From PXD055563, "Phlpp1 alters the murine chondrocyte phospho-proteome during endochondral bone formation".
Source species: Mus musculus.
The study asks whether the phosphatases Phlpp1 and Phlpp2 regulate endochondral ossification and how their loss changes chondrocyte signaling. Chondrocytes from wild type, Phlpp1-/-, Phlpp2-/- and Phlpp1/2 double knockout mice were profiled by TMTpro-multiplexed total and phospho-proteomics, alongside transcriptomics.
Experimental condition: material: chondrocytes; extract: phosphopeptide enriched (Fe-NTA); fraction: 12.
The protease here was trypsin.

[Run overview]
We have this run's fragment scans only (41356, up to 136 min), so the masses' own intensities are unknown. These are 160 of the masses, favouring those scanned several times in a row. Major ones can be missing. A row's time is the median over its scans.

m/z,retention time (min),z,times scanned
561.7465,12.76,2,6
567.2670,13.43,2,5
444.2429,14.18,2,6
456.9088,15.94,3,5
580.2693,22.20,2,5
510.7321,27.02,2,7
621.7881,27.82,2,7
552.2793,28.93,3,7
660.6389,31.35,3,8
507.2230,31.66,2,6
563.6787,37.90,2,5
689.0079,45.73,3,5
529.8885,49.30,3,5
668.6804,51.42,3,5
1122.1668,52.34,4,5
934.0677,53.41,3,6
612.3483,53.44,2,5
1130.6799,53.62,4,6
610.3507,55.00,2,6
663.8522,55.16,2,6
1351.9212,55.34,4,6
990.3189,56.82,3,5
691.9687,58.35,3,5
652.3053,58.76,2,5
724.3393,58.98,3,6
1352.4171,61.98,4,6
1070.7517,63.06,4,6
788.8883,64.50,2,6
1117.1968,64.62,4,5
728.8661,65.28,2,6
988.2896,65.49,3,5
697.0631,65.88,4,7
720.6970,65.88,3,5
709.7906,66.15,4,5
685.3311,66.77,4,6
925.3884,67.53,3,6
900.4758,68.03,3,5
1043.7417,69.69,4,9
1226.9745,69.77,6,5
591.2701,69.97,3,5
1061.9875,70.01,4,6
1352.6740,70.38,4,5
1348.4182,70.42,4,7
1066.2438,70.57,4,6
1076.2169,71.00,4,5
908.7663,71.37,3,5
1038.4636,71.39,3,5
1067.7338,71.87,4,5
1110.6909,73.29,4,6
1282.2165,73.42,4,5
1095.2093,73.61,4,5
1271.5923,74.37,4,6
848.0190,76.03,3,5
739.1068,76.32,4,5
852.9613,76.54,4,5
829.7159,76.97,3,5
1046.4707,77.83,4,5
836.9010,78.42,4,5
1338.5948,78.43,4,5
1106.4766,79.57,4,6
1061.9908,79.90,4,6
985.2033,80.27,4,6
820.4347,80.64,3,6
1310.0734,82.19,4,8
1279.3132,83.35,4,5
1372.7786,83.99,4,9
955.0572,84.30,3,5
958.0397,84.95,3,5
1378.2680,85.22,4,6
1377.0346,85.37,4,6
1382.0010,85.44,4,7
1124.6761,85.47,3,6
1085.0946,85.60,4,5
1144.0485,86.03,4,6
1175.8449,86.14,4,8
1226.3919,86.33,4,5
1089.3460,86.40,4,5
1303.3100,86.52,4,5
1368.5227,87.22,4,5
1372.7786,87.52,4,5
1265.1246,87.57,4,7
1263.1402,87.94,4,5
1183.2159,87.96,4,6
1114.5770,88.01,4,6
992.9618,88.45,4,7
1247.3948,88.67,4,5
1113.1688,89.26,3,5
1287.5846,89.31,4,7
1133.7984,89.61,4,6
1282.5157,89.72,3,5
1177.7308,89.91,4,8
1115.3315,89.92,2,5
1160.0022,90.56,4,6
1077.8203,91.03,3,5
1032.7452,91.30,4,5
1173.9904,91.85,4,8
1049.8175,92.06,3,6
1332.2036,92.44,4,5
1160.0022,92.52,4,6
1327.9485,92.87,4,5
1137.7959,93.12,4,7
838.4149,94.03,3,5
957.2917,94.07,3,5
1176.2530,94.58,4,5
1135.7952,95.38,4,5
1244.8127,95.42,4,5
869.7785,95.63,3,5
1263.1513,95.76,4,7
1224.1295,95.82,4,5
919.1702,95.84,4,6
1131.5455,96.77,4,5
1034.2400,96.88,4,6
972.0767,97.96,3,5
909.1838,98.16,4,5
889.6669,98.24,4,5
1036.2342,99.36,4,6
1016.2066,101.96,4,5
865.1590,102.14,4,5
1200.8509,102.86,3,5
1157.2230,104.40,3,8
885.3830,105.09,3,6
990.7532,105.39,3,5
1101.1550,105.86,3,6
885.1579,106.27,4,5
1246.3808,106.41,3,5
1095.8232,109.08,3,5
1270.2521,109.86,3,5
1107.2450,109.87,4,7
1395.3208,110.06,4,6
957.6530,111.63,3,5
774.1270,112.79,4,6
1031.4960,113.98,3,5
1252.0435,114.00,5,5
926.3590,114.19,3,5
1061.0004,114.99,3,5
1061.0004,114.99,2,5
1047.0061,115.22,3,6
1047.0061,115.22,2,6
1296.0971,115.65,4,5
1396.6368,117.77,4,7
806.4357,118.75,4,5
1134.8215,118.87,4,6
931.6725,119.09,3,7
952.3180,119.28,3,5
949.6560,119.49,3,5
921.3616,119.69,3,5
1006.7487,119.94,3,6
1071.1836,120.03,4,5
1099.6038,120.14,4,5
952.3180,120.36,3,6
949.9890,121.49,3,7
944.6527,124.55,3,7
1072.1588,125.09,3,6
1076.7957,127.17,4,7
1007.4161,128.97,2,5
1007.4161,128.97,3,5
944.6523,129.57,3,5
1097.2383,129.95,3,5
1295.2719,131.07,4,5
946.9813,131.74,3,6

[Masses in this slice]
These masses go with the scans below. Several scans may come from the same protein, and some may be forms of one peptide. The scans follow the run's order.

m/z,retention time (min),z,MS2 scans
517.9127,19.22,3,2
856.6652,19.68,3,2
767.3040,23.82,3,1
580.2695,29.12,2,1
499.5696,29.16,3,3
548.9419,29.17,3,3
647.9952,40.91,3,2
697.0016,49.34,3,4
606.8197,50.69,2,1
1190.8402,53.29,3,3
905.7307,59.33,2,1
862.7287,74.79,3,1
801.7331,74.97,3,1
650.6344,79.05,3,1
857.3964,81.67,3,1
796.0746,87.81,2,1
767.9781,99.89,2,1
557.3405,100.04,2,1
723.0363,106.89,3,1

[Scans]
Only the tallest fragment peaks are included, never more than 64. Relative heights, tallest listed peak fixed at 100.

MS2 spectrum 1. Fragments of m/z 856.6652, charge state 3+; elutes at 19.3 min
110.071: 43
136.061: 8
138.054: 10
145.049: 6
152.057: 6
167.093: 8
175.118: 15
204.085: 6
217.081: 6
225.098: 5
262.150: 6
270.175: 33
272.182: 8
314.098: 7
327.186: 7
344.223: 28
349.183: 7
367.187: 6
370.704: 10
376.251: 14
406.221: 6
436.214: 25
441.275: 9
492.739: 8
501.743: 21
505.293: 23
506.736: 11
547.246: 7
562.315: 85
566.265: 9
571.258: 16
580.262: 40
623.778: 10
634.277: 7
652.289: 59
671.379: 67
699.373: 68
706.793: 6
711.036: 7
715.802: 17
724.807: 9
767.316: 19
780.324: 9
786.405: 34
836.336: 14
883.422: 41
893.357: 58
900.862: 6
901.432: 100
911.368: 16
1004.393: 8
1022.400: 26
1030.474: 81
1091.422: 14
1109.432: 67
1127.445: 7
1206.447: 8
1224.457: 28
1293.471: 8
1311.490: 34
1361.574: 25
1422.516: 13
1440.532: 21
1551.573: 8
Shortlist:
* (tmtpro)-AEGHSDEESDSEGS(ph)DSESSSR: moderate, 65%
* (tmtpro)-AEGHSDEESDS(ph)EGSDSESSSR: very low, 35%
Too few site-determining ions to place the modification firmly.
Peak labels (top candidate):
mz,ion
901.432,b(6)
562.315,b(3)
1030.474,b(7)
699.373,b(4)
1109.432,y(11)-H3PO4
671.379,a(4)
652.289,y(6)
893.357,y(9)-H3PO4
110.071,imm(H)
883.422,b(6)-H2O
580.262,b(8)++
786.405,b(5)
1311.490,y(13)-H3PO4
1224.457,y(12)-H3PO4
1022.400,y(10)-H3PO4
436.214,y(4)
1361.574,b(10)
505.293,b(2)
1440.532,y(14)-H3PO4
767.316,y(7)
715.802,b(11)-H2O++
571.258,b(8)-H2O++
175.118,y(1)
376.251,b(1)
836.336,y(8)-H3PO4
506.736,b(7)-H2O++
623.778,b(9)++
724.807,b(11)++
780.324,b(12)-H2O++
634.277,y(6)-H2O
349.183,y(3)
547.246,y(5)-H2O
262.150,y(2)
217.081,internal-ES
225.098,internal-HS

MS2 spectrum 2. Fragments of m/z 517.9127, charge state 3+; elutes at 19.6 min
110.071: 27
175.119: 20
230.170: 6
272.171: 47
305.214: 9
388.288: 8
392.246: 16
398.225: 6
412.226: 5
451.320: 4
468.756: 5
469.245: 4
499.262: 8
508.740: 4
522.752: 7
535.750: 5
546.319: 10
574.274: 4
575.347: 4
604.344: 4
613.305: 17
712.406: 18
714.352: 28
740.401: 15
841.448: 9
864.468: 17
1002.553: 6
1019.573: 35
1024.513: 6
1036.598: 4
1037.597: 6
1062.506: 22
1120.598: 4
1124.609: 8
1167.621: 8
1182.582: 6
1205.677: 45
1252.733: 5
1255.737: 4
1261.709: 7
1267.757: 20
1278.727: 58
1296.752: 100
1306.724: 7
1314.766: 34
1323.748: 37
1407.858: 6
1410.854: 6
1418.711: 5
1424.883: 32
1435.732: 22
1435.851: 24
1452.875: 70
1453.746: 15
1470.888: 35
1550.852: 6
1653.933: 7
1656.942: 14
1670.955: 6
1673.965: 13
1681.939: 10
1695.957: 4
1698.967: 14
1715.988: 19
Shortlist:
* (tmtpro)-SPGGHTNSAS(ph)PR: high, 95%
Peak labels:
mz,ion
272.171,y(2)
714.352,y(7)-H3PO4
110.071,imm(H)
1062.506,y(11)-H3PO4
175.119,y(1)
712.406,a(5)
613.305,y(6)-H3PO4
392.246,b(1)
740.401,b(5)
546.319,b(3)
305.214,whole tag
841.448,b(6)
499.262,y(5)-H3PO4
1182.582,b(10)-H3PO4
1024.513,b(8)-H2O
412.226,y(4)-H3PO4
469.245,b(7)-H2O++

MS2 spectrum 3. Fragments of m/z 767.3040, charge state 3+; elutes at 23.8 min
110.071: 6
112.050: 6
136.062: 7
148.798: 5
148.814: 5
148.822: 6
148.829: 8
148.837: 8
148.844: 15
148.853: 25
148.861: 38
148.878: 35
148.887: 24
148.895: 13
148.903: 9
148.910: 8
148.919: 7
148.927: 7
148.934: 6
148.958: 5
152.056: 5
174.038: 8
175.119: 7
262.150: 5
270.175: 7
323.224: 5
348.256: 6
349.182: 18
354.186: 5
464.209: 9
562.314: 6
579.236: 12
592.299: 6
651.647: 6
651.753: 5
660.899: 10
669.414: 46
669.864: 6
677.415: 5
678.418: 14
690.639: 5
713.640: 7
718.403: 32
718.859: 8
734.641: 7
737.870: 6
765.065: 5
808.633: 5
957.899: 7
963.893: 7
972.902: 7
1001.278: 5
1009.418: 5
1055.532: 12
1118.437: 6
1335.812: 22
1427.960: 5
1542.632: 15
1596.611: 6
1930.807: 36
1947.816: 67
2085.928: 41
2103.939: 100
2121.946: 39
Shortlist:
* (tmtpro)-AGEMRHS(ph)QASS(ph)DDDSSR: low, 45%
* (tmtpro)-AGEMRHS(ph)QAS(ph)SDDDSSR: low, 40%
Too few site-determining ions to place the modification firmly.
Peak labels (top candidate):
mz,ion
349.182,y(3)
579.236,y(5)
1055.532,b(7)-H3PO4
464.209,y(4)
734.641,prec-H3PO4+++
175.119,y(1)
348.256,a(1)
110.071,imm(H)
592.299,b(8)-H3PO4++
562.314,b(3)
262.150,y(2)

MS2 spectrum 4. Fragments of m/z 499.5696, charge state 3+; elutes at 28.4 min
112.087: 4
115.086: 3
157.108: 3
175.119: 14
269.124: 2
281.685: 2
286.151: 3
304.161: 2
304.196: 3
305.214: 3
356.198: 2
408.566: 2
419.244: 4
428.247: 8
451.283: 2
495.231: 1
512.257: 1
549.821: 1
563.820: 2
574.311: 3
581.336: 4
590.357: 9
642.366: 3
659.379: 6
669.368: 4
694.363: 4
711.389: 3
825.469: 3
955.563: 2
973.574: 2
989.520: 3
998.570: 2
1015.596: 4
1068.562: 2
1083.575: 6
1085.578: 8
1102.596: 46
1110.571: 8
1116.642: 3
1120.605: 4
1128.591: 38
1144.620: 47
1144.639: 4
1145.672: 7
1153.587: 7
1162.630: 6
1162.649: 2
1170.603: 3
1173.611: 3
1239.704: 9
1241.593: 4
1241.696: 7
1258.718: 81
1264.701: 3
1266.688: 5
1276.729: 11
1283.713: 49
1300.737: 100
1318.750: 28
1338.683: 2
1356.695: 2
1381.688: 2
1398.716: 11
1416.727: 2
Shortlist:
* (tmtpro)-ERS(ph)LS(ph)RER: high, 90%
Peak labels:
mz,ion
175.119,y(1)
590.357,b(2)
659.379,b(3)-H3PO4
112.087,imm(R-NH3)
157.108,y(1)-H2O
305.214,whole tag
642.366,y(5)-H3PO4
286.151,y(2)-H2O
304.161,y(2)

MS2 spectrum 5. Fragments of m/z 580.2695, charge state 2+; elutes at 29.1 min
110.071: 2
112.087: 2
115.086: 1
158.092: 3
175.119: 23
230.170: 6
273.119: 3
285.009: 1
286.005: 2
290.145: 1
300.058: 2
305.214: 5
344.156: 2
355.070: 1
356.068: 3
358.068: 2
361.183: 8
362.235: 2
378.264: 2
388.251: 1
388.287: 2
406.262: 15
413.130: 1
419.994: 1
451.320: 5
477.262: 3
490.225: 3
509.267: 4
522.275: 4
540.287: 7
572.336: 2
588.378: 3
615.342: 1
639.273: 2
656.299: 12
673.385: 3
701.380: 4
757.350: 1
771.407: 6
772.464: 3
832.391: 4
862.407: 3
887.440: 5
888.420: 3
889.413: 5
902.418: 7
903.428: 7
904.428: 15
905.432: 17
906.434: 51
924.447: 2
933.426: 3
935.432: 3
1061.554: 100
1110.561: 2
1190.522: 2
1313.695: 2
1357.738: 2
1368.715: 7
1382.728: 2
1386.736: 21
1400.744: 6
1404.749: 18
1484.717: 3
Shortlist:
* (tmtpro)-TPS(ph)EADR: very high, 98%
Peak labels:
mz,ion
175.119,y(1)
406.262,b(1)
656.299,y(6)-H3PO4
361.183,y(3)
887.440,b(6)-H3PO4
305.214,whole tag
701.380,b(4)-H3PO4
158.092,y(1)-NH3
273.119,y(2)-NH3
490.225,y(4)
572.336,b(3)-H3PO4
378.264,a(1)
112.087,imm(R-NH3)
344.156,y(3)-NH3
290.145,y(2)

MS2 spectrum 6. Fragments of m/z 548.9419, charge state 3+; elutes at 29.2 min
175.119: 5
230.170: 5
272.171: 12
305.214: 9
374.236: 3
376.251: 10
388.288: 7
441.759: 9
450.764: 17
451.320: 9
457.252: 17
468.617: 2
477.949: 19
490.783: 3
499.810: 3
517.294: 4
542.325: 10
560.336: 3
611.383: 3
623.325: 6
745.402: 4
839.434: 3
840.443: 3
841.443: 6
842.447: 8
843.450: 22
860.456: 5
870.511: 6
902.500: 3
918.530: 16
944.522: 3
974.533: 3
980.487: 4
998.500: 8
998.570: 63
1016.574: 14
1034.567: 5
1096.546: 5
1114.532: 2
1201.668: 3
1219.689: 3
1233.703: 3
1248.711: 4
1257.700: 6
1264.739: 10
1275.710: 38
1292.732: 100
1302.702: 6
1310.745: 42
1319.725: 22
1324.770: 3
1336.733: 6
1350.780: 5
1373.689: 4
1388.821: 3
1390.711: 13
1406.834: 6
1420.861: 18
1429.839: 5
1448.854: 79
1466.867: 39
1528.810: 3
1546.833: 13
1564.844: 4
Shortlist: unidentified

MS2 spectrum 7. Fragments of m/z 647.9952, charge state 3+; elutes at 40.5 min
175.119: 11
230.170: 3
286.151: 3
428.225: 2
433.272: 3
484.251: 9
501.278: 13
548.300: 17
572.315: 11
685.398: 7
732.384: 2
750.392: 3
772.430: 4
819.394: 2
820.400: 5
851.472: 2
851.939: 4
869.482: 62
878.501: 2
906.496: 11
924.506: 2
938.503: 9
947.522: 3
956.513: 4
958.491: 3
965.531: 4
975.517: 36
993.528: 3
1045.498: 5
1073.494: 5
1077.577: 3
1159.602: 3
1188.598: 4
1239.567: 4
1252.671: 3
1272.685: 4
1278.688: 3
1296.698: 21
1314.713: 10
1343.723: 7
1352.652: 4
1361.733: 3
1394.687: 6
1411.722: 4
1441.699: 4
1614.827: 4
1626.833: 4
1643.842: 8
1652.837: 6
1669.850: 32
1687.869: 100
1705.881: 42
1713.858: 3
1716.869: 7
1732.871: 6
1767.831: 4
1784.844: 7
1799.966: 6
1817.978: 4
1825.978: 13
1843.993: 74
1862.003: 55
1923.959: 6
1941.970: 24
Shortlist:
* (tmtpro)-QDTTRS(ph)PSLAPTQR: very high, 98%
Peak labels:
mz,ion
869.482,y(8)
975.517,b(6)-H3PO4
1941.970,prec
1296.698,y(12)-H3PO4
548.300,b(2)
501.278,y(4)
906.496,b(5)
175.119,y(1)
572.315,y(5)
938.503,y(9)-H3PO4
484.251,y(4)-NH3
1343.723,b(10)-H3PO4
685.398,y(6)
1394.687,y(12)
1073.494,b(6)
1045.498,a(6)
820.400,b(12)++
772.430,y(7)
1272.685,b(9)-H3PO4
1441.699,b(10)
1239.567,b(8)-H2O
1352.652,b(9)-H2O
1411.722,y(13)-H3PO4
750.392,b(4)
433.272,b(1)
286.151,y(2)-NH3
1159.602,b(8)-H3PO4
878.501,a(5)
732.384,b(4)-H2O
851.472,y(8)-H2O

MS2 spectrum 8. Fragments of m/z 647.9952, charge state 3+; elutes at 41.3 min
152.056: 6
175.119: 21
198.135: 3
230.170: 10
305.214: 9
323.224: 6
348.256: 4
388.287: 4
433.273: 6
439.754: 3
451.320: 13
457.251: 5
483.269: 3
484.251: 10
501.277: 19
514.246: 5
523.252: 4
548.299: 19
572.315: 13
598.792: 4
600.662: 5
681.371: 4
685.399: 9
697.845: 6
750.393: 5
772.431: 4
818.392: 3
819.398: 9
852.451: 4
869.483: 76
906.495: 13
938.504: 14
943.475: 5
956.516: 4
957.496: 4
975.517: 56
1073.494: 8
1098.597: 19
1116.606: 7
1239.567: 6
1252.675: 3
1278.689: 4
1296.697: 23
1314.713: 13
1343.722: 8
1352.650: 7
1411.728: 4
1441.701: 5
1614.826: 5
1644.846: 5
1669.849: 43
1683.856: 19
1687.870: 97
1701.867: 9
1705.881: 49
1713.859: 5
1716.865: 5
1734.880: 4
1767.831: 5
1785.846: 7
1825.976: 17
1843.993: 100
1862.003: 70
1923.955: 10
The same precursor as scan 7. Shared peaks include scan 7's b(6), b(10), y(1), y(4), y(5), y(6), y(7) and y(8).
Shortlist:
* (tmtpro)-QDTTRS(ph)PSLAPTQR: very high, 98%
Peak labels:
mz,ion
869.483,y(8)
975.517,b(6)-H3PO4
1296.697,y(12)-H3PO4
175.119,y(1)
548.299,b(2)
501.277,y(4)
938.504,y(9)-H3PO4
572.315,y(5)
906.495,b(5)
484.251,y(4)-NH3
305.214,whole tag
685.399,y(6)
1343.722,b(10)-H3PO4
1073.494,b(6)
1352.650,b(9)-H2O
1239.567,b(8)-H2O
697.845,y(12)++
433.273,b(1)
1441.701,b(10)
750.393,b(4)
772.431,y(7)
852.451,y(8)-NH3
1411.728,y(13)-H3PO4
483.269,y(4)-H2O

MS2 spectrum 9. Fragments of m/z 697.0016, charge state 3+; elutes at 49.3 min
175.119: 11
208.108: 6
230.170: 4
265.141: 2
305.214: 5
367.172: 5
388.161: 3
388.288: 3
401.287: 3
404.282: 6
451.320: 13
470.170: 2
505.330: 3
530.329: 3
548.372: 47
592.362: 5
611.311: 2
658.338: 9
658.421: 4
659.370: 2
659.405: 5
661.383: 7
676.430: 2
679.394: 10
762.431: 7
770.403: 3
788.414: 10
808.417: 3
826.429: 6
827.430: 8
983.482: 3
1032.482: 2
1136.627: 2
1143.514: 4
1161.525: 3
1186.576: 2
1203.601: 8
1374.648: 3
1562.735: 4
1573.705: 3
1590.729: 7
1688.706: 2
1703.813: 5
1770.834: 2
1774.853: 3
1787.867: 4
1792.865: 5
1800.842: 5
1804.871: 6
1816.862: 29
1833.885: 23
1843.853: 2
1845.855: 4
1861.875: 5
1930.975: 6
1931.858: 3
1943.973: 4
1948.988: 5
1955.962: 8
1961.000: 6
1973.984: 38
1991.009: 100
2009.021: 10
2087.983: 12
Shortlist:
* (tmtpro)-RS(ph)SGREEDEEELLR: low, 45%
* (tmtpro)-RSS(ph)GREEDEEELLR: low, 45%
Too few site-determining ions to place the modification firmly.
Peak labels (top candidate):
mz,ion
175.119,y(1)
788.414,y(6)
1203.601,b(8)-H3PO4
1590.729,b(11)-H3PO4
1703.813,b(12)-H3PO4
305.214,whole tag
1143.514,y(9)-H2O
401.287,y(3)
1161.525,y(9)
1374.648,y(11)
770.403,y(6)-H2O
530.329,y(4)
659.370,y(5)
1688.706,b(11)
1032.482,y(8)

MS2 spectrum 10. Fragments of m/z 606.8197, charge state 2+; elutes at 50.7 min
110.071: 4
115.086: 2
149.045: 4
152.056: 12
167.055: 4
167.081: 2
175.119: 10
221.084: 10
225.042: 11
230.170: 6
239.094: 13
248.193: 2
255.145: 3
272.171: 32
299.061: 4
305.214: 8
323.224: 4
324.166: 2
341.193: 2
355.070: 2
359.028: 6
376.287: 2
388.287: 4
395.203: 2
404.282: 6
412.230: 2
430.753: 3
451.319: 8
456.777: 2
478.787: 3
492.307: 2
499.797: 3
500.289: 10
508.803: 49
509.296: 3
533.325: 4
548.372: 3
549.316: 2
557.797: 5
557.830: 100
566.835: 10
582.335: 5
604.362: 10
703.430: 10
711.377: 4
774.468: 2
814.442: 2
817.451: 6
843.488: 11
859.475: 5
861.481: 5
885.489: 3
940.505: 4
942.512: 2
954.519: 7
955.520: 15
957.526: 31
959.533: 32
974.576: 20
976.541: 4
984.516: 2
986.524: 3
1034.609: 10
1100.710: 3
Shortlist:
* (tmtpro)-VEAVAS(ph)PR: very high, 99%
Peak labels:
mz,ion
557.830,prec-H3PO4++
272.171,y(2)
843.488,b(6)-H3PO4
604.362,b(3)
703.430,b(4)
175.119,y(1)
305.214,whole tag
404.282,b(1)
582.335,y(6)-H3PO4
533.325,b(2)
711.377,y(7)-H3PO4
255.145,y(2)-NH3
412.230,y(4)-H3PO4
376.287,a(1)
774.468,b(5)
341.193,y(3)-H3PO4

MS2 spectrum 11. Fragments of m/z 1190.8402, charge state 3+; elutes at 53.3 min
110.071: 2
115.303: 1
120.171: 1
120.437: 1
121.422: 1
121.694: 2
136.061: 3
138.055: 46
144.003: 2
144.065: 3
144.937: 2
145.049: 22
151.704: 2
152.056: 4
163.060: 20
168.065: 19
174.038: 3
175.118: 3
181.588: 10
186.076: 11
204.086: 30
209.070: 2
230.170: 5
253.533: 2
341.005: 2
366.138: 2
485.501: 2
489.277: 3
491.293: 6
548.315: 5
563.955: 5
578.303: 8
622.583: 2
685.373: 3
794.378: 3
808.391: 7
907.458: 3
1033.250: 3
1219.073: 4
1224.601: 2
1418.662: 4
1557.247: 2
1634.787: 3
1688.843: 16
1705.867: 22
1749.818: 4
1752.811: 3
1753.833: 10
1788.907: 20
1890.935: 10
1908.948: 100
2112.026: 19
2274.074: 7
Shortlist:
* (tmtpro)-WGHN(HexNAc2Hex9)VTEFQQR: high, 90%
Peak labels:
mz,ion
1908.948,Y1
138.055,HexNAc fragment
204.086,HexNAc
1705.867,Y0
168.065,HexNAc-2H2O
2112.026,Y2
186.076,HexNAc-H2O
578.303,y(4)
808.391,y(6)
2274.074,Y3
491.293,b(1)
548.315,b(2)
175.118,y(1)
144.065,HexNAc fragment
907.458,y(7)
685.373,b(3)
366.138,HexHexNAc
110.071,imm(H)

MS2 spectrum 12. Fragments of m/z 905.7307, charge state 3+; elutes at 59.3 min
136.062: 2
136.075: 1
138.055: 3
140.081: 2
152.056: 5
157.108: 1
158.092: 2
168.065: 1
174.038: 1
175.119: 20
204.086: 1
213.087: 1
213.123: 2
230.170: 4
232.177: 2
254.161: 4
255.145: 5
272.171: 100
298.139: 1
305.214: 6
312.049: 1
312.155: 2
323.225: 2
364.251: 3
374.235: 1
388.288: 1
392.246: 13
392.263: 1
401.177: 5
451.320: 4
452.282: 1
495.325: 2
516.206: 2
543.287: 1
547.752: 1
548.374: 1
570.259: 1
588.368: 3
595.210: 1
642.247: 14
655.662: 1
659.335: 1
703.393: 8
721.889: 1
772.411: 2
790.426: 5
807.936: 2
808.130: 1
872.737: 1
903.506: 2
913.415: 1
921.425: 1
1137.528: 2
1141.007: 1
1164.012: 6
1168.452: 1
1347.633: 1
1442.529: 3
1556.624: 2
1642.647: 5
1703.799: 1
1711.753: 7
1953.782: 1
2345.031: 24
Shortlist:
* (tmtpro)-SPVDSLSSSSSSYDGS(ph)DREDPR isolated at M+1: low, 55%
* (tmtpro)-SPVDSLS(ph)SSSSSYDGSDREDPR isolated at M+1: very low, 10%
* (tmtpro)-SPVDSLSS(ph)SSSSYDGSDREDPR isolated at M+1: very low, 5%
* (tmtpro)-SPVDSLSSSSSS(ph)YDGSDREDPR isolated at M+1: very low, 5%
Too few site-determining ions to place the modification firmly.
Peak labels (top candidate):
mz,ion
272.171,y(2)
2345.031,b(20)-H3PO4
175.119,y(1)
392.246,b(1)
703.393,b(4)
305.214,whole tag
790.426,b(5)
255.145,y(2)-NH3
401.177,internal-DRE
254.161,y(2)-H2O
364.251,a(1)
588.368,b(3)
772.411,b(5)-H2O
903.506,b(6)
158.092,y(1)-NH3
516.206,internal-DRED
312.155,internal-PVD
872.737,prec-H3PO4+++
913.415,y(8)-H3PO4
1703.799,b(14)
136.075,imm(Y)
213.087,internal-DP
157.108,y(1)-H2O

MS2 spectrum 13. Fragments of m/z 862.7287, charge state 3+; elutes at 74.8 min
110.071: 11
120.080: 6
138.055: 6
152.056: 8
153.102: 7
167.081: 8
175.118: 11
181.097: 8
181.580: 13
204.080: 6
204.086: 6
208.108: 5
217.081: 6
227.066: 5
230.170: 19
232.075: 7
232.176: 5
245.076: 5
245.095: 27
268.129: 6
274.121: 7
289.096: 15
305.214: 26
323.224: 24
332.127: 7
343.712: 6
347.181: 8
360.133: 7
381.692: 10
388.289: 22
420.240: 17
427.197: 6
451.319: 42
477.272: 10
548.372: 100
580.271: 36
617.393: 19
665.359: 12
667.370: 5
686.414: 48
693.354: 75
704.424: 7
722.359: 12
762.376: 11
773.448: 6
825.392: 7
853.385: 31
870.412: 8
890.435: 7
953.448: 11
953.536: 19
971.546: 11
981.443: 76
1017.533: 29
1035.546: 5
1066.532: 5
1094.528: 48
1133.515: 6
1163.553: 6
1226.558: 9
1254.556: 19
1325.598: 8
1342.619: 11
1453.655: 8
Shortlist:
* (tmtpro)-DC(cam)LC(cam)QLC(cam)AQPM(ox)SSS(ph)PK(tmtpro): high, 90%
* (tmtpro)-DC(cam)LC(cam)QLC(cam)AQPM(ox)SS(ph)SPK(tmtpro): very low, 5%
Too few site-determining ions to place the modification firmly.
Peak labels (top candidate):
mz,ion
548.372,y(2)
981.443,b(5)
693.354,b(3)
1094.528,b(6)
451.319,y(1)
580.271,b(2)
853.385,b(4)
245.095,internal-PM(ox)
305.214,whole tag
617.393,y(3)-H3PO4
1254.556,b(7)
420.240,b(1)
289.096,internal-C(cam)Q
665.359,a(3)
953.448,a(5)
1226.558,a(7)
1453.655,b(9)
1325.598,b(8)
704.424,y(4)-H3PO4
825.392,a(4)
332.127,internal-PM(ox)S
360.133,internal-C(cam)AQ
232.075,internal-C(cam)A
274.121,internal-C(cam)L
204.080,internal-C(cam)A-CO
1133.515,y(7)
1066.532,a(6)
1035.546,y(7)-H3PO4

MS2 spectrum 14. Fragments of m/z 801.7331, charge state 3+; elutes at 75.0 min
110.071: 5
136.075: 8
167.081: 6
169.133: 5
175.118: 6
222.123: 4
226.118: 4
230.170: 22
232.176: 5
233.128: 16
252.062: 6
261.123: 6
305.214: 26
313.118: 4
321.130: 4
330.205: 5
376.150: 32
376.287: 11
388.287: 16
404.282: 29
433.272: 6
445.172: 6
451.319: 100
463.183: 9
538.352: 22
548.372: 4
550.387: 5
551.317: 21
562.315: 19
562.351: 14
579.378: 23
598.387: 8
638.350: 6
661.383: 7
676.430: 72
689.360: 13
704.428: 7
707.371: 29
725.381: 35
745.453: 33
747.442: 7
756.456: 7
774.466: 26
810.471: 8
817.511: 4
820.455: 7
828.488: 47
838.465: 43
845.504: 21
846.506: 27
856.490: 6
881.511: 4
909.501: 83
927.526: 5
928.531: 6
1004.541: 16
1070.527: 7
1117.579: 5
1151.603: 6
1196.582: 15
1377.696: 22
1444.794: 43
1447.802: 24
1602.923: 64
Shortlist:
* (tmtpro)-VM(ox)SSLAPYN(deam)SST(ph)SPQK(tmtpro) isolated at M+1: low, 60%
* (tmtpro)-VM(ox)SSLAPYNSSTS(ph)PQK(tmtpro) isolated at M+2: very low, 25%
Peak labels (top candidate):
mz,ion
451.319,y(1)
909.501,b(6)
676.430,y(3)
838.465,b(5)
725.381,b(4)
745.453,y(4)-H2O
376.150,internal-PYN(deam)
404.282,b(1)
707.371,b(4)-H2O
846.506,y(5)-H3PO4
774.466,b(5)-CH4SO
305.214,whole tag
579.378,y(2)
551.317,b(2)
845.504,b(6)-CH4SO
233.128,internal-PY-CO
562.351,y(2)-NH3
376.287,a(1)
463.183,internal-PYN(deam)S
136.075,imm(Y)
810.471,a(5)
661.383,b(4)-CH4SO
820.455,b(5)-H2O
1151.603,b(8)-H2O
638.350,b(3)
261.123,internal-PY
330.205,y(3)-NH3++
226.118,internal-PQ
881.511,a(6)

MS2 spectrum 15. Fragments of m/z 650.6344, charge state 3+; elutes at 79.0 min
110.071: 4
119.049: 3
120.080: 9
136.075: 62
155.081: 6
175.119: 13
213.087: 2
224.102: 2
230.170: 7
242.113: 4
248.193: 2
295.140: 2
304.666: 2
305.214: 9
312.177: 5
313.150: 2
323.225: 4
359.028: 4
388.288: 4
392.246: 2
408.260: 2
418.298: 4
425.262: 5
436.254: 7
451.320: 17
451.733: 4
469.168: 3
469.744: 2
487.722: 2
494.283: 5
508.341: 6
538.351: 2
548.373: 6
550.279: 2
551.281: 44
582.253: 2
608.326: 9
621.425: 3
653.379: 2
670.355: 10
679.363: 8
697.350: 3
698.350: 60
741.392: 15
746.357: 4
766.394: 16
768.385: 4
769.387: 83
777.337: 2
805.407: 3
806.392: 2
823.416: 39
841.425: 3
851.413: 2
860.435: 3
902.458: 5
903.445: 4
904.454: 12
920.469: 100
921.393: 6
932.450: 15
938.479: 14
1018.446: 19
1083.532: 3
Shortlist:
* (tmtpro)-MDFAYPGSANS(ph)LHR: very high, 99%
Peak labels:
mz,ion
920.469,y(9)-H3PO4
769.387,b(4)
136.075,imm(Y)
698.350,b(3)
551.281,b(2)
823.416,y(8)-H3PO4
1018.446,y(9)
766.394,y(7)-H3PO4
932.450,b(5)
741.392,a(4)
175.119,y(1)
904.454,a(5)
670.355,a(3)
120.080,imm(F)
305.214,whole tag
608.326,y(5)-H3PO4
679.363,y(6)-H3PO4
436.254,b(1)
155.081,internal-PG
921.393,y(8)
494.283,y(4)-H3PO4
425.262,y(3)
312.177,y(2)
110.071,imm(H)
242.113,internal-PGS
1083.532,y(10)-H3PO4
224.102,internal-PGS-H2O
408.260,a(1)
304.666,y(5)-H3PO4++
582.253,y(10)-H2O++
313.150,internal-PGSA
777.337,y(6)

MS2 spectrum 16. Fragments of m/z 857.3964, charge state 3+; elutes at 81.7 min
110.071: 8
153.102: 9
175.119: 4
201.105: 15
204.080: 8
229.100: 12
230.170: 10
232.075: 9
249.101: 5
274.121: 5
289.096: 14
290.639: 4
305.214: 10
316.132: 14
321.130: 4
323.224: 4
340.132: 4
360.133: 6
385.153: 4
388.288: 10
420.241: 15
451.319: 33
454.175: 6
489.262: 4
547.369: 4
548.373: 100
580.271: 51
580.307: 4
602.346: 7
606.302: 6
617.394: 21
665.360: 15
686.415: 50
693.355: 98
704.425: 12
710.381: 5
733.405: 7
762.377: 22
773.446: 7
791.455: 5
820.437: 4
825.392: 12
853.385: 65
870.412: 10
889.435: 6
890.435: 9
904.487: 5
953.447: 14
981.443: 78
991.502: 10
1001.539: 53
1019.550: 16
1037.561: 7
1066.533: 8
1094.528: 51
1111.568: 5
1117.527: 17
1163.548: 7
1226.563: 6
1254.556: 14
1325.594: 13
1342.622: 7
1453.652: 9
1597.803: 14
Compared with scan 13, the neutral mass is about 16.00 Da lighter. Recurring here: scan 13's b(4), b(5), b(6), b(7), b(8), b(9), y(1) and y(2). Shifted by that mass: that scan's y(7) to 1117.527.
Shortlist:
* (tmtpro)-DC(cam)LC(cam)QLC(cam)AQPMSSS(ph)PK(tmtpro): high, 95%
Peak labels:
mz,ion
548.373,y(2)
693.355,b(3)
981.443,b(5)
853.385,b(4)
580.271,b(2)
1094.528,b(6)
451.319,y(1)
617.394,y(3)-H3PO4
1117.527,y(7)
1019.550,y(7)-H3PO4
665.360,a(3)
420.241,b(1)
201.105,internal-PM-CO
1254.556,b(7)
289.096,internal-C(cam)Q
316.132,internal-PMS
953.447,a(5)
1325.594,b(8)
704.425,y(4)-H3PO4
229.100,internal-PM
825.392,a(4)
305.214,whole tag
890.435,y(13)-H3PO4++
1453.652,b(9)
232.075,internal-C(cam)A
204.080,internal-C(cam)A-CO
1066.533,a(6)
360.133,internal-C(cam)AQ
1226.563,a(7)
889.435,y(5)
274.121,internal-C(cam)L
791.455,y(5)-H3PO4

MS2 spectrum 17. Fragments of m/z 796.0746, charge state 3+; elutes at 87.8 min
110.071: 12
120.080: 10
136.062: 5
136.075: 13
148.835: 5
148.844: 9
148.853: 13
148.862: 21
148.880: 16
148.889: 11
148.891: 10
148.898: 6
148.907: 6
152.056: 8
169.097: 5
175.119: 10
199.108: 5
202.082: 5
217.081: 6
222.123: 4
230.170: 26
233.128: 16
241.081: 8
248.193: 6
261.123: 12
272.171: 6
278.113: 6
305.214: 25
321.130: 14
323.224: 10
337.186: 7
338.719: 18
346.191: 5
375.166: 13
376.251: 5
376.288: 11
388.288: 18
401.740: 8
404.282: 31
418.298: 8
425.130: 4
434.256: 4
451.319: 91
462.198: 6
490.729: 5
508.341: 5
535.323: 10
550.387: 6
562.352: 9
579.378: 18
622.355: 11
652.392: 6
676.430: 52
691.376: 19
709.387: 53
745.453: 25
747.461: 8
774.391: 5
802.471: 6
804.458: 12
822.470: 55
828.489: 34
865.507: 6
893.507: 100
Shortlist:
* (tmtpro)-VMSSLAPYNSSTS(ph)PQK(tmtpro) isolated at M+1: high, 85%
Peak labels:
mz,ion
893.507,b(6)
451.319,y(1)
822.470,b(5)
709.387,b(4)
676.430,y(3)
404.282,b(1)
745.453,y(4)-H3PO4
305.214,whole tag
691.376,b(4)-H2O
338.719,y(3)++
579.378,y(2)
233.128,internal-PY-CO
136.075,imm(Y)
375.166,internal-PYN
804.458,b(5)-H2O
261.123,internal-PY
622.355,b(3)
376.288,a(1)
535.323,b(2)
562.352,y(2)-NH3
462.198,internal-PYNS
278.113,internal-YN
865.507,a(6)
202.082,internal-NS
169.097,internal-AP

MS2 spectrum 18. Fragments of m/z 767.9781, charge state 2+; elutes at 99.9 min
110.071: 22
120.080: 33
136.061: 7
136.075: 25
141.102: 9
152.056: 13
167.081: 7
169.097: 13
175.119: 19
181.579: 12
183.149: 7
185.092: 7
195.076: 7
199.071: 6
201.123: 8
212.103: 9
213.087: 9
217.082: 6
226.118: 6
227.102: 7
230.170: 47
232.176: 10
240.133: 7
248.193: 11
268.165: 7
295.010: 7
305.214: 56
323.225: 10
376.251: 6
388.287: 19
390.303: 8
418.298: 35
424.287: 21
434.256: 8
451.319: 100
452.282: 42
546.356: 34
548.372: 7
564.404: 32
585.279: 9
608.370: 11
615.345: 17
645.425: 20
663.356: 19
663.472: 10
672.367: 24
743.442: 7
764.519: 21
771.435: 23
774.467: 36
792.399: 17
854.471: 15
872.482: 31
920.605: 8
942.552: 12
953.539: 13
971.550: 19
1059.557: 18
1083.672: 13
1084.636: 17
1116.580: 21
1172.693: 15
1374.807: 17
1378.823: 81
Shortlist:
* (tmtpro)-FYGVTVLK(tmtpro): very high, 99%
Peak labels:
mz,ion
451.319,y(1)
305.214,whole tag
452.282,b(1)
120.080,imm(F)
564.404,y(2)
872.482,b(5)
136.075,imm(Y)
672.367,b(3)
771.435,b(4)
424.287,a(1)
764.519,y(4)
971.550,b(6)
615.345,b(2)
1084.636,b(7)
854.471,b(5)-H2O
953.539,b(6)-H2O
1083.672,y(7)
663.472,y(3)
920.605,y(6)
743.442,a(4)

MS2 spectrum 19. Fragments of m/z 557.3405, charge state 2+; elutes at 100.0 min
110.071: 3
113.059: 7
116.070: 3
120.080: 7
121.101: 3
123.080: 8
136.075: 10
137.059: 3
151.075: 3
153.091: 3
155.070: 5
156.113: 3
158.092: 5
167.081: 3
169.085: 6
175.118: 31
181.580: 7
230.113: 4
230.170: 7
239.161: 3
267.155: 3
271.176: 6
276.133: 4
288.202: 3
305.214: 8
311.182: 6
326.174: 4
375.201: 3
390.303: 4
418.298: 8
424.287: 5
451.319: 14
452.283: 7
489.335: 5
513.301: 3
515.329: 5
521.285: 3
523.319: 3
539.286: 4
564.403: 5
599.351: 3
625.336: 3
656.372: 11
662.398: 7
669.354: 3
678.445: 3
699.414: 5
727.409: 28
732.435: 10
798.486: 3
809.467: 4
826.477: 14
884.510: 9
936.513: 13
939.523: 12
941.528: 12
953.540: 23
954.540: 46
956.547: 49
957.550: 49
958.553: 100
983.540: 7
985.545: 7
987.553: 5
Shortlist:
* (tmtpro)-FFGAVLR: very high, 99%
Peak labels:
mz,ion
175.118,y(1)
727.409,b(4)
826.477,b(5)
656.372,b(3)
305.214,whole tag
452.283,b(1)
120.080,imm(F)
662.398,y(6)
271.176,y(2)-NH3
515.329,y(5)
699.414,a(4)
424.287,a(1)
158.092,y(1)-NH3
276.133,internal-FGA
288.202,y(2)
599.351,b(2)
375.201,internal-FGAV
798.486,a(5)

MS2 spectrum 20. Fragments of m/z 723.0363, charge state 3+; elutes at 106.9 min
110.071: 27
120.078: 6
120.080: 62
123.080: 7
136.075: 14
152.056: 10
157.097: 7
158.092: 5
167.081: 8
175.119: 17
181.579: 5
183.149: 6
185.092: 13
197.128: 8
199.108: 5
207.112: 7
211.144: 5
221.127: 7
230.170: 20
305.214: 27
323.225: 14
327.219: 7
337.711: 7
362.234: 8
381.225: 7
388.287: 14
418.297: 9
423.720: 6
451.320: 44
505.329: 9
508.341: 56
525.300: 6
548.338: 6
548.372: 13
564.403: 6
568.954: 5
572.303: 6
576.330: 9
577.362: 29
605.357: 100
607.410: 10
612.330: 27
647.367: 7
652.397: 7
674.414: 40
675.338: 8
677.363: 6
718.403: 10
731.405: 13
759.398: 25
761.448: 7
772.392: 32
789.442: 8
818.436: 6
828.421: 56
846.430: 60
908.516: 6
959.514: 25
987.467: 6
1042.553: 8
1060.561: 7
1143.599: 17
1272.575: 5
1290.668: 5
Shortlist:
* (tmtpro)-GYSFSLTTFSPS(ph)GK(tmtpro): very high, 99%
Peak labels:
mz,ion
120.080,imm(F)
846.430,b(5)
508.341,y(2)
828.421,b(5)-H2O
451.320,y(1)
674.414,y(4)-H3PO4
772.392,y(4)
577.362,y(3)-H3PO4
612.330,b(3)
305.214,whole tag
959.514,b(6)
759.398,b(4)
1143.599,b(8)-H2O
136.075,imm(Y)
185.092,internal-SP
731.405,a(4)
675.338,y(3)
1042.553,b(7)-H2O
167.081,internal-SP-H2O
362.234,b(1)
761.448,y(5)-H3PO4
337.711,y(4)-H3PO4++
157.097,internal-SP-CO
1060.561,b(7)
381.225,y(5)-H3PO4++
525.300,b(2)
818.436,a(5)
908.516,y(6)-H3PO4
1290.668,b(9)-H2O

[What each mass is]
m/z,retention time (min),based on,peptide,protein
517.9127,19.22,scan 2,(tmtpro)-SPGGHTNSAS(ph)PR,Tns2
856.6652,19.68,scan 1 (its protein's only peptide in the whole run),(tmtpro)-AEGHSDEESDSEGS(ph)DSESSSR (site uncertain),Stk26 (rests on one peptide)
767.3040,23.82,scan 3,(tmtpro)-AGEMRHS(ph)QASS(ph)DDDSSR (site uncertain),Ccdc8
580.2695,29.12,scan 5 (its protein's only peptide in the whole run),(tmtpro)-TPS(ph)EADR,Numb (rests on one peptide)
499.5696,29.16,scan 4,(tmtpro)-ERS(ph)LS(ph)RER,Srsf3
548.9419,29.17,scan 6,not assigned,-
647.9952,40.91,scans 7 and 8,(tmtpro)-QDTTRS(ph)PSLAPTQR,Tns2
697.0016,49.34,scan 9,(tmtpro)-RS(ph)SGREEDEEELLR (site uncertain),Ablim1
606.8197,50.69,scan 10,(tmtpro)-VEAVAS(ph)PR,Ccdc8
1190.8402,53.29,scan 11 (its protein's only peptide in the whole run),(tmtpro)-WGHN(HexNAc2Hex9)VTEFQQR,Ero1a (rests on one peptide)
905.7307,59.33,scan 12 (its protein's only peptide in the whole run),(tmtpro)-SPVDSLSSSSSSYDGS(ph)DREDPR isolated at M+1 (uncertain),"Mef2a, if the peptide is right (rests on one peptide)"
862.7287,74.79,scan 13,(tmtpro)-DC(cam)LC(cam)QLC(cam)AQPM(ox)SSS(ph)PK(tmtpro) (site uncertain),Ablim1
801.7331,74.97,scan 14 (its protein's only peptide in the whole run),(tmtpro)-VM(ox)SSLAPYN(deam)SST(ph)SPQK(tmtpro) isolated at M+1 (modification uncertain),a variant or close relative of Sox5 (rests on one peptide)
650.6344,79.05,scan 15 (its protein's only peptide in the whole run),(tmtpro)-MDFAYPGSANS(ph)LHR,Itgb4 (rests on one peptide)
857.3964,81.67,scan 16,(tmtpro)-DC(cam)LC(cam)QLC(cam)AQPMSSS(ph)PK(tmtpro),Ablim1
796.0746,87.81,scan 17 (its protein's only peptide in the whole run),(tmtpro)-VMSSLAPYNSSTS(ph)PQK(tmtpro) isolated at M+1,a variant or close relative of Sox5 (rests on one peptide)
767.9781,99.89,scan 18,(tmtpro)-FYGVTVLK(tmtpro),P3h1
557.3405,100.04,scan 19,(tmtpro)-FFGAVLR,P3h1
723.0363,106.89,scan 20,(tmtpro)-GYSFSLTTFSPS(ph)GK(tmtpro),Psma2

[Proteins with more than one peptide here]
- Scans 2, 7 and 8: 2 peptides of Tensin-2 (Tns2, Q8CGB6). These scans cover residues 926-939 and 991-1002 of its 1400 residues.
- Scans 3 and 10: 2 peptides of Coiled-coil domain-containing protein 8 homolog (Ccdc8, D3YZV8). These scans cover residues 233-249 and 336-343 of its 685 residues.
- Scans 9, 13 and 16: 2 peptides of Actin-binding LIM protein 1 (Ablim1, Q8K4G5). These scans cover residues 203-218 and 669-682 of its 861 residues.
- Scans 18 and 19: 2 peptides of Prolyl 3-hydroxylase 1 (P3h1, Q3V1T4). These scans cover residues 112-118 and 516-523 of its 739 residues.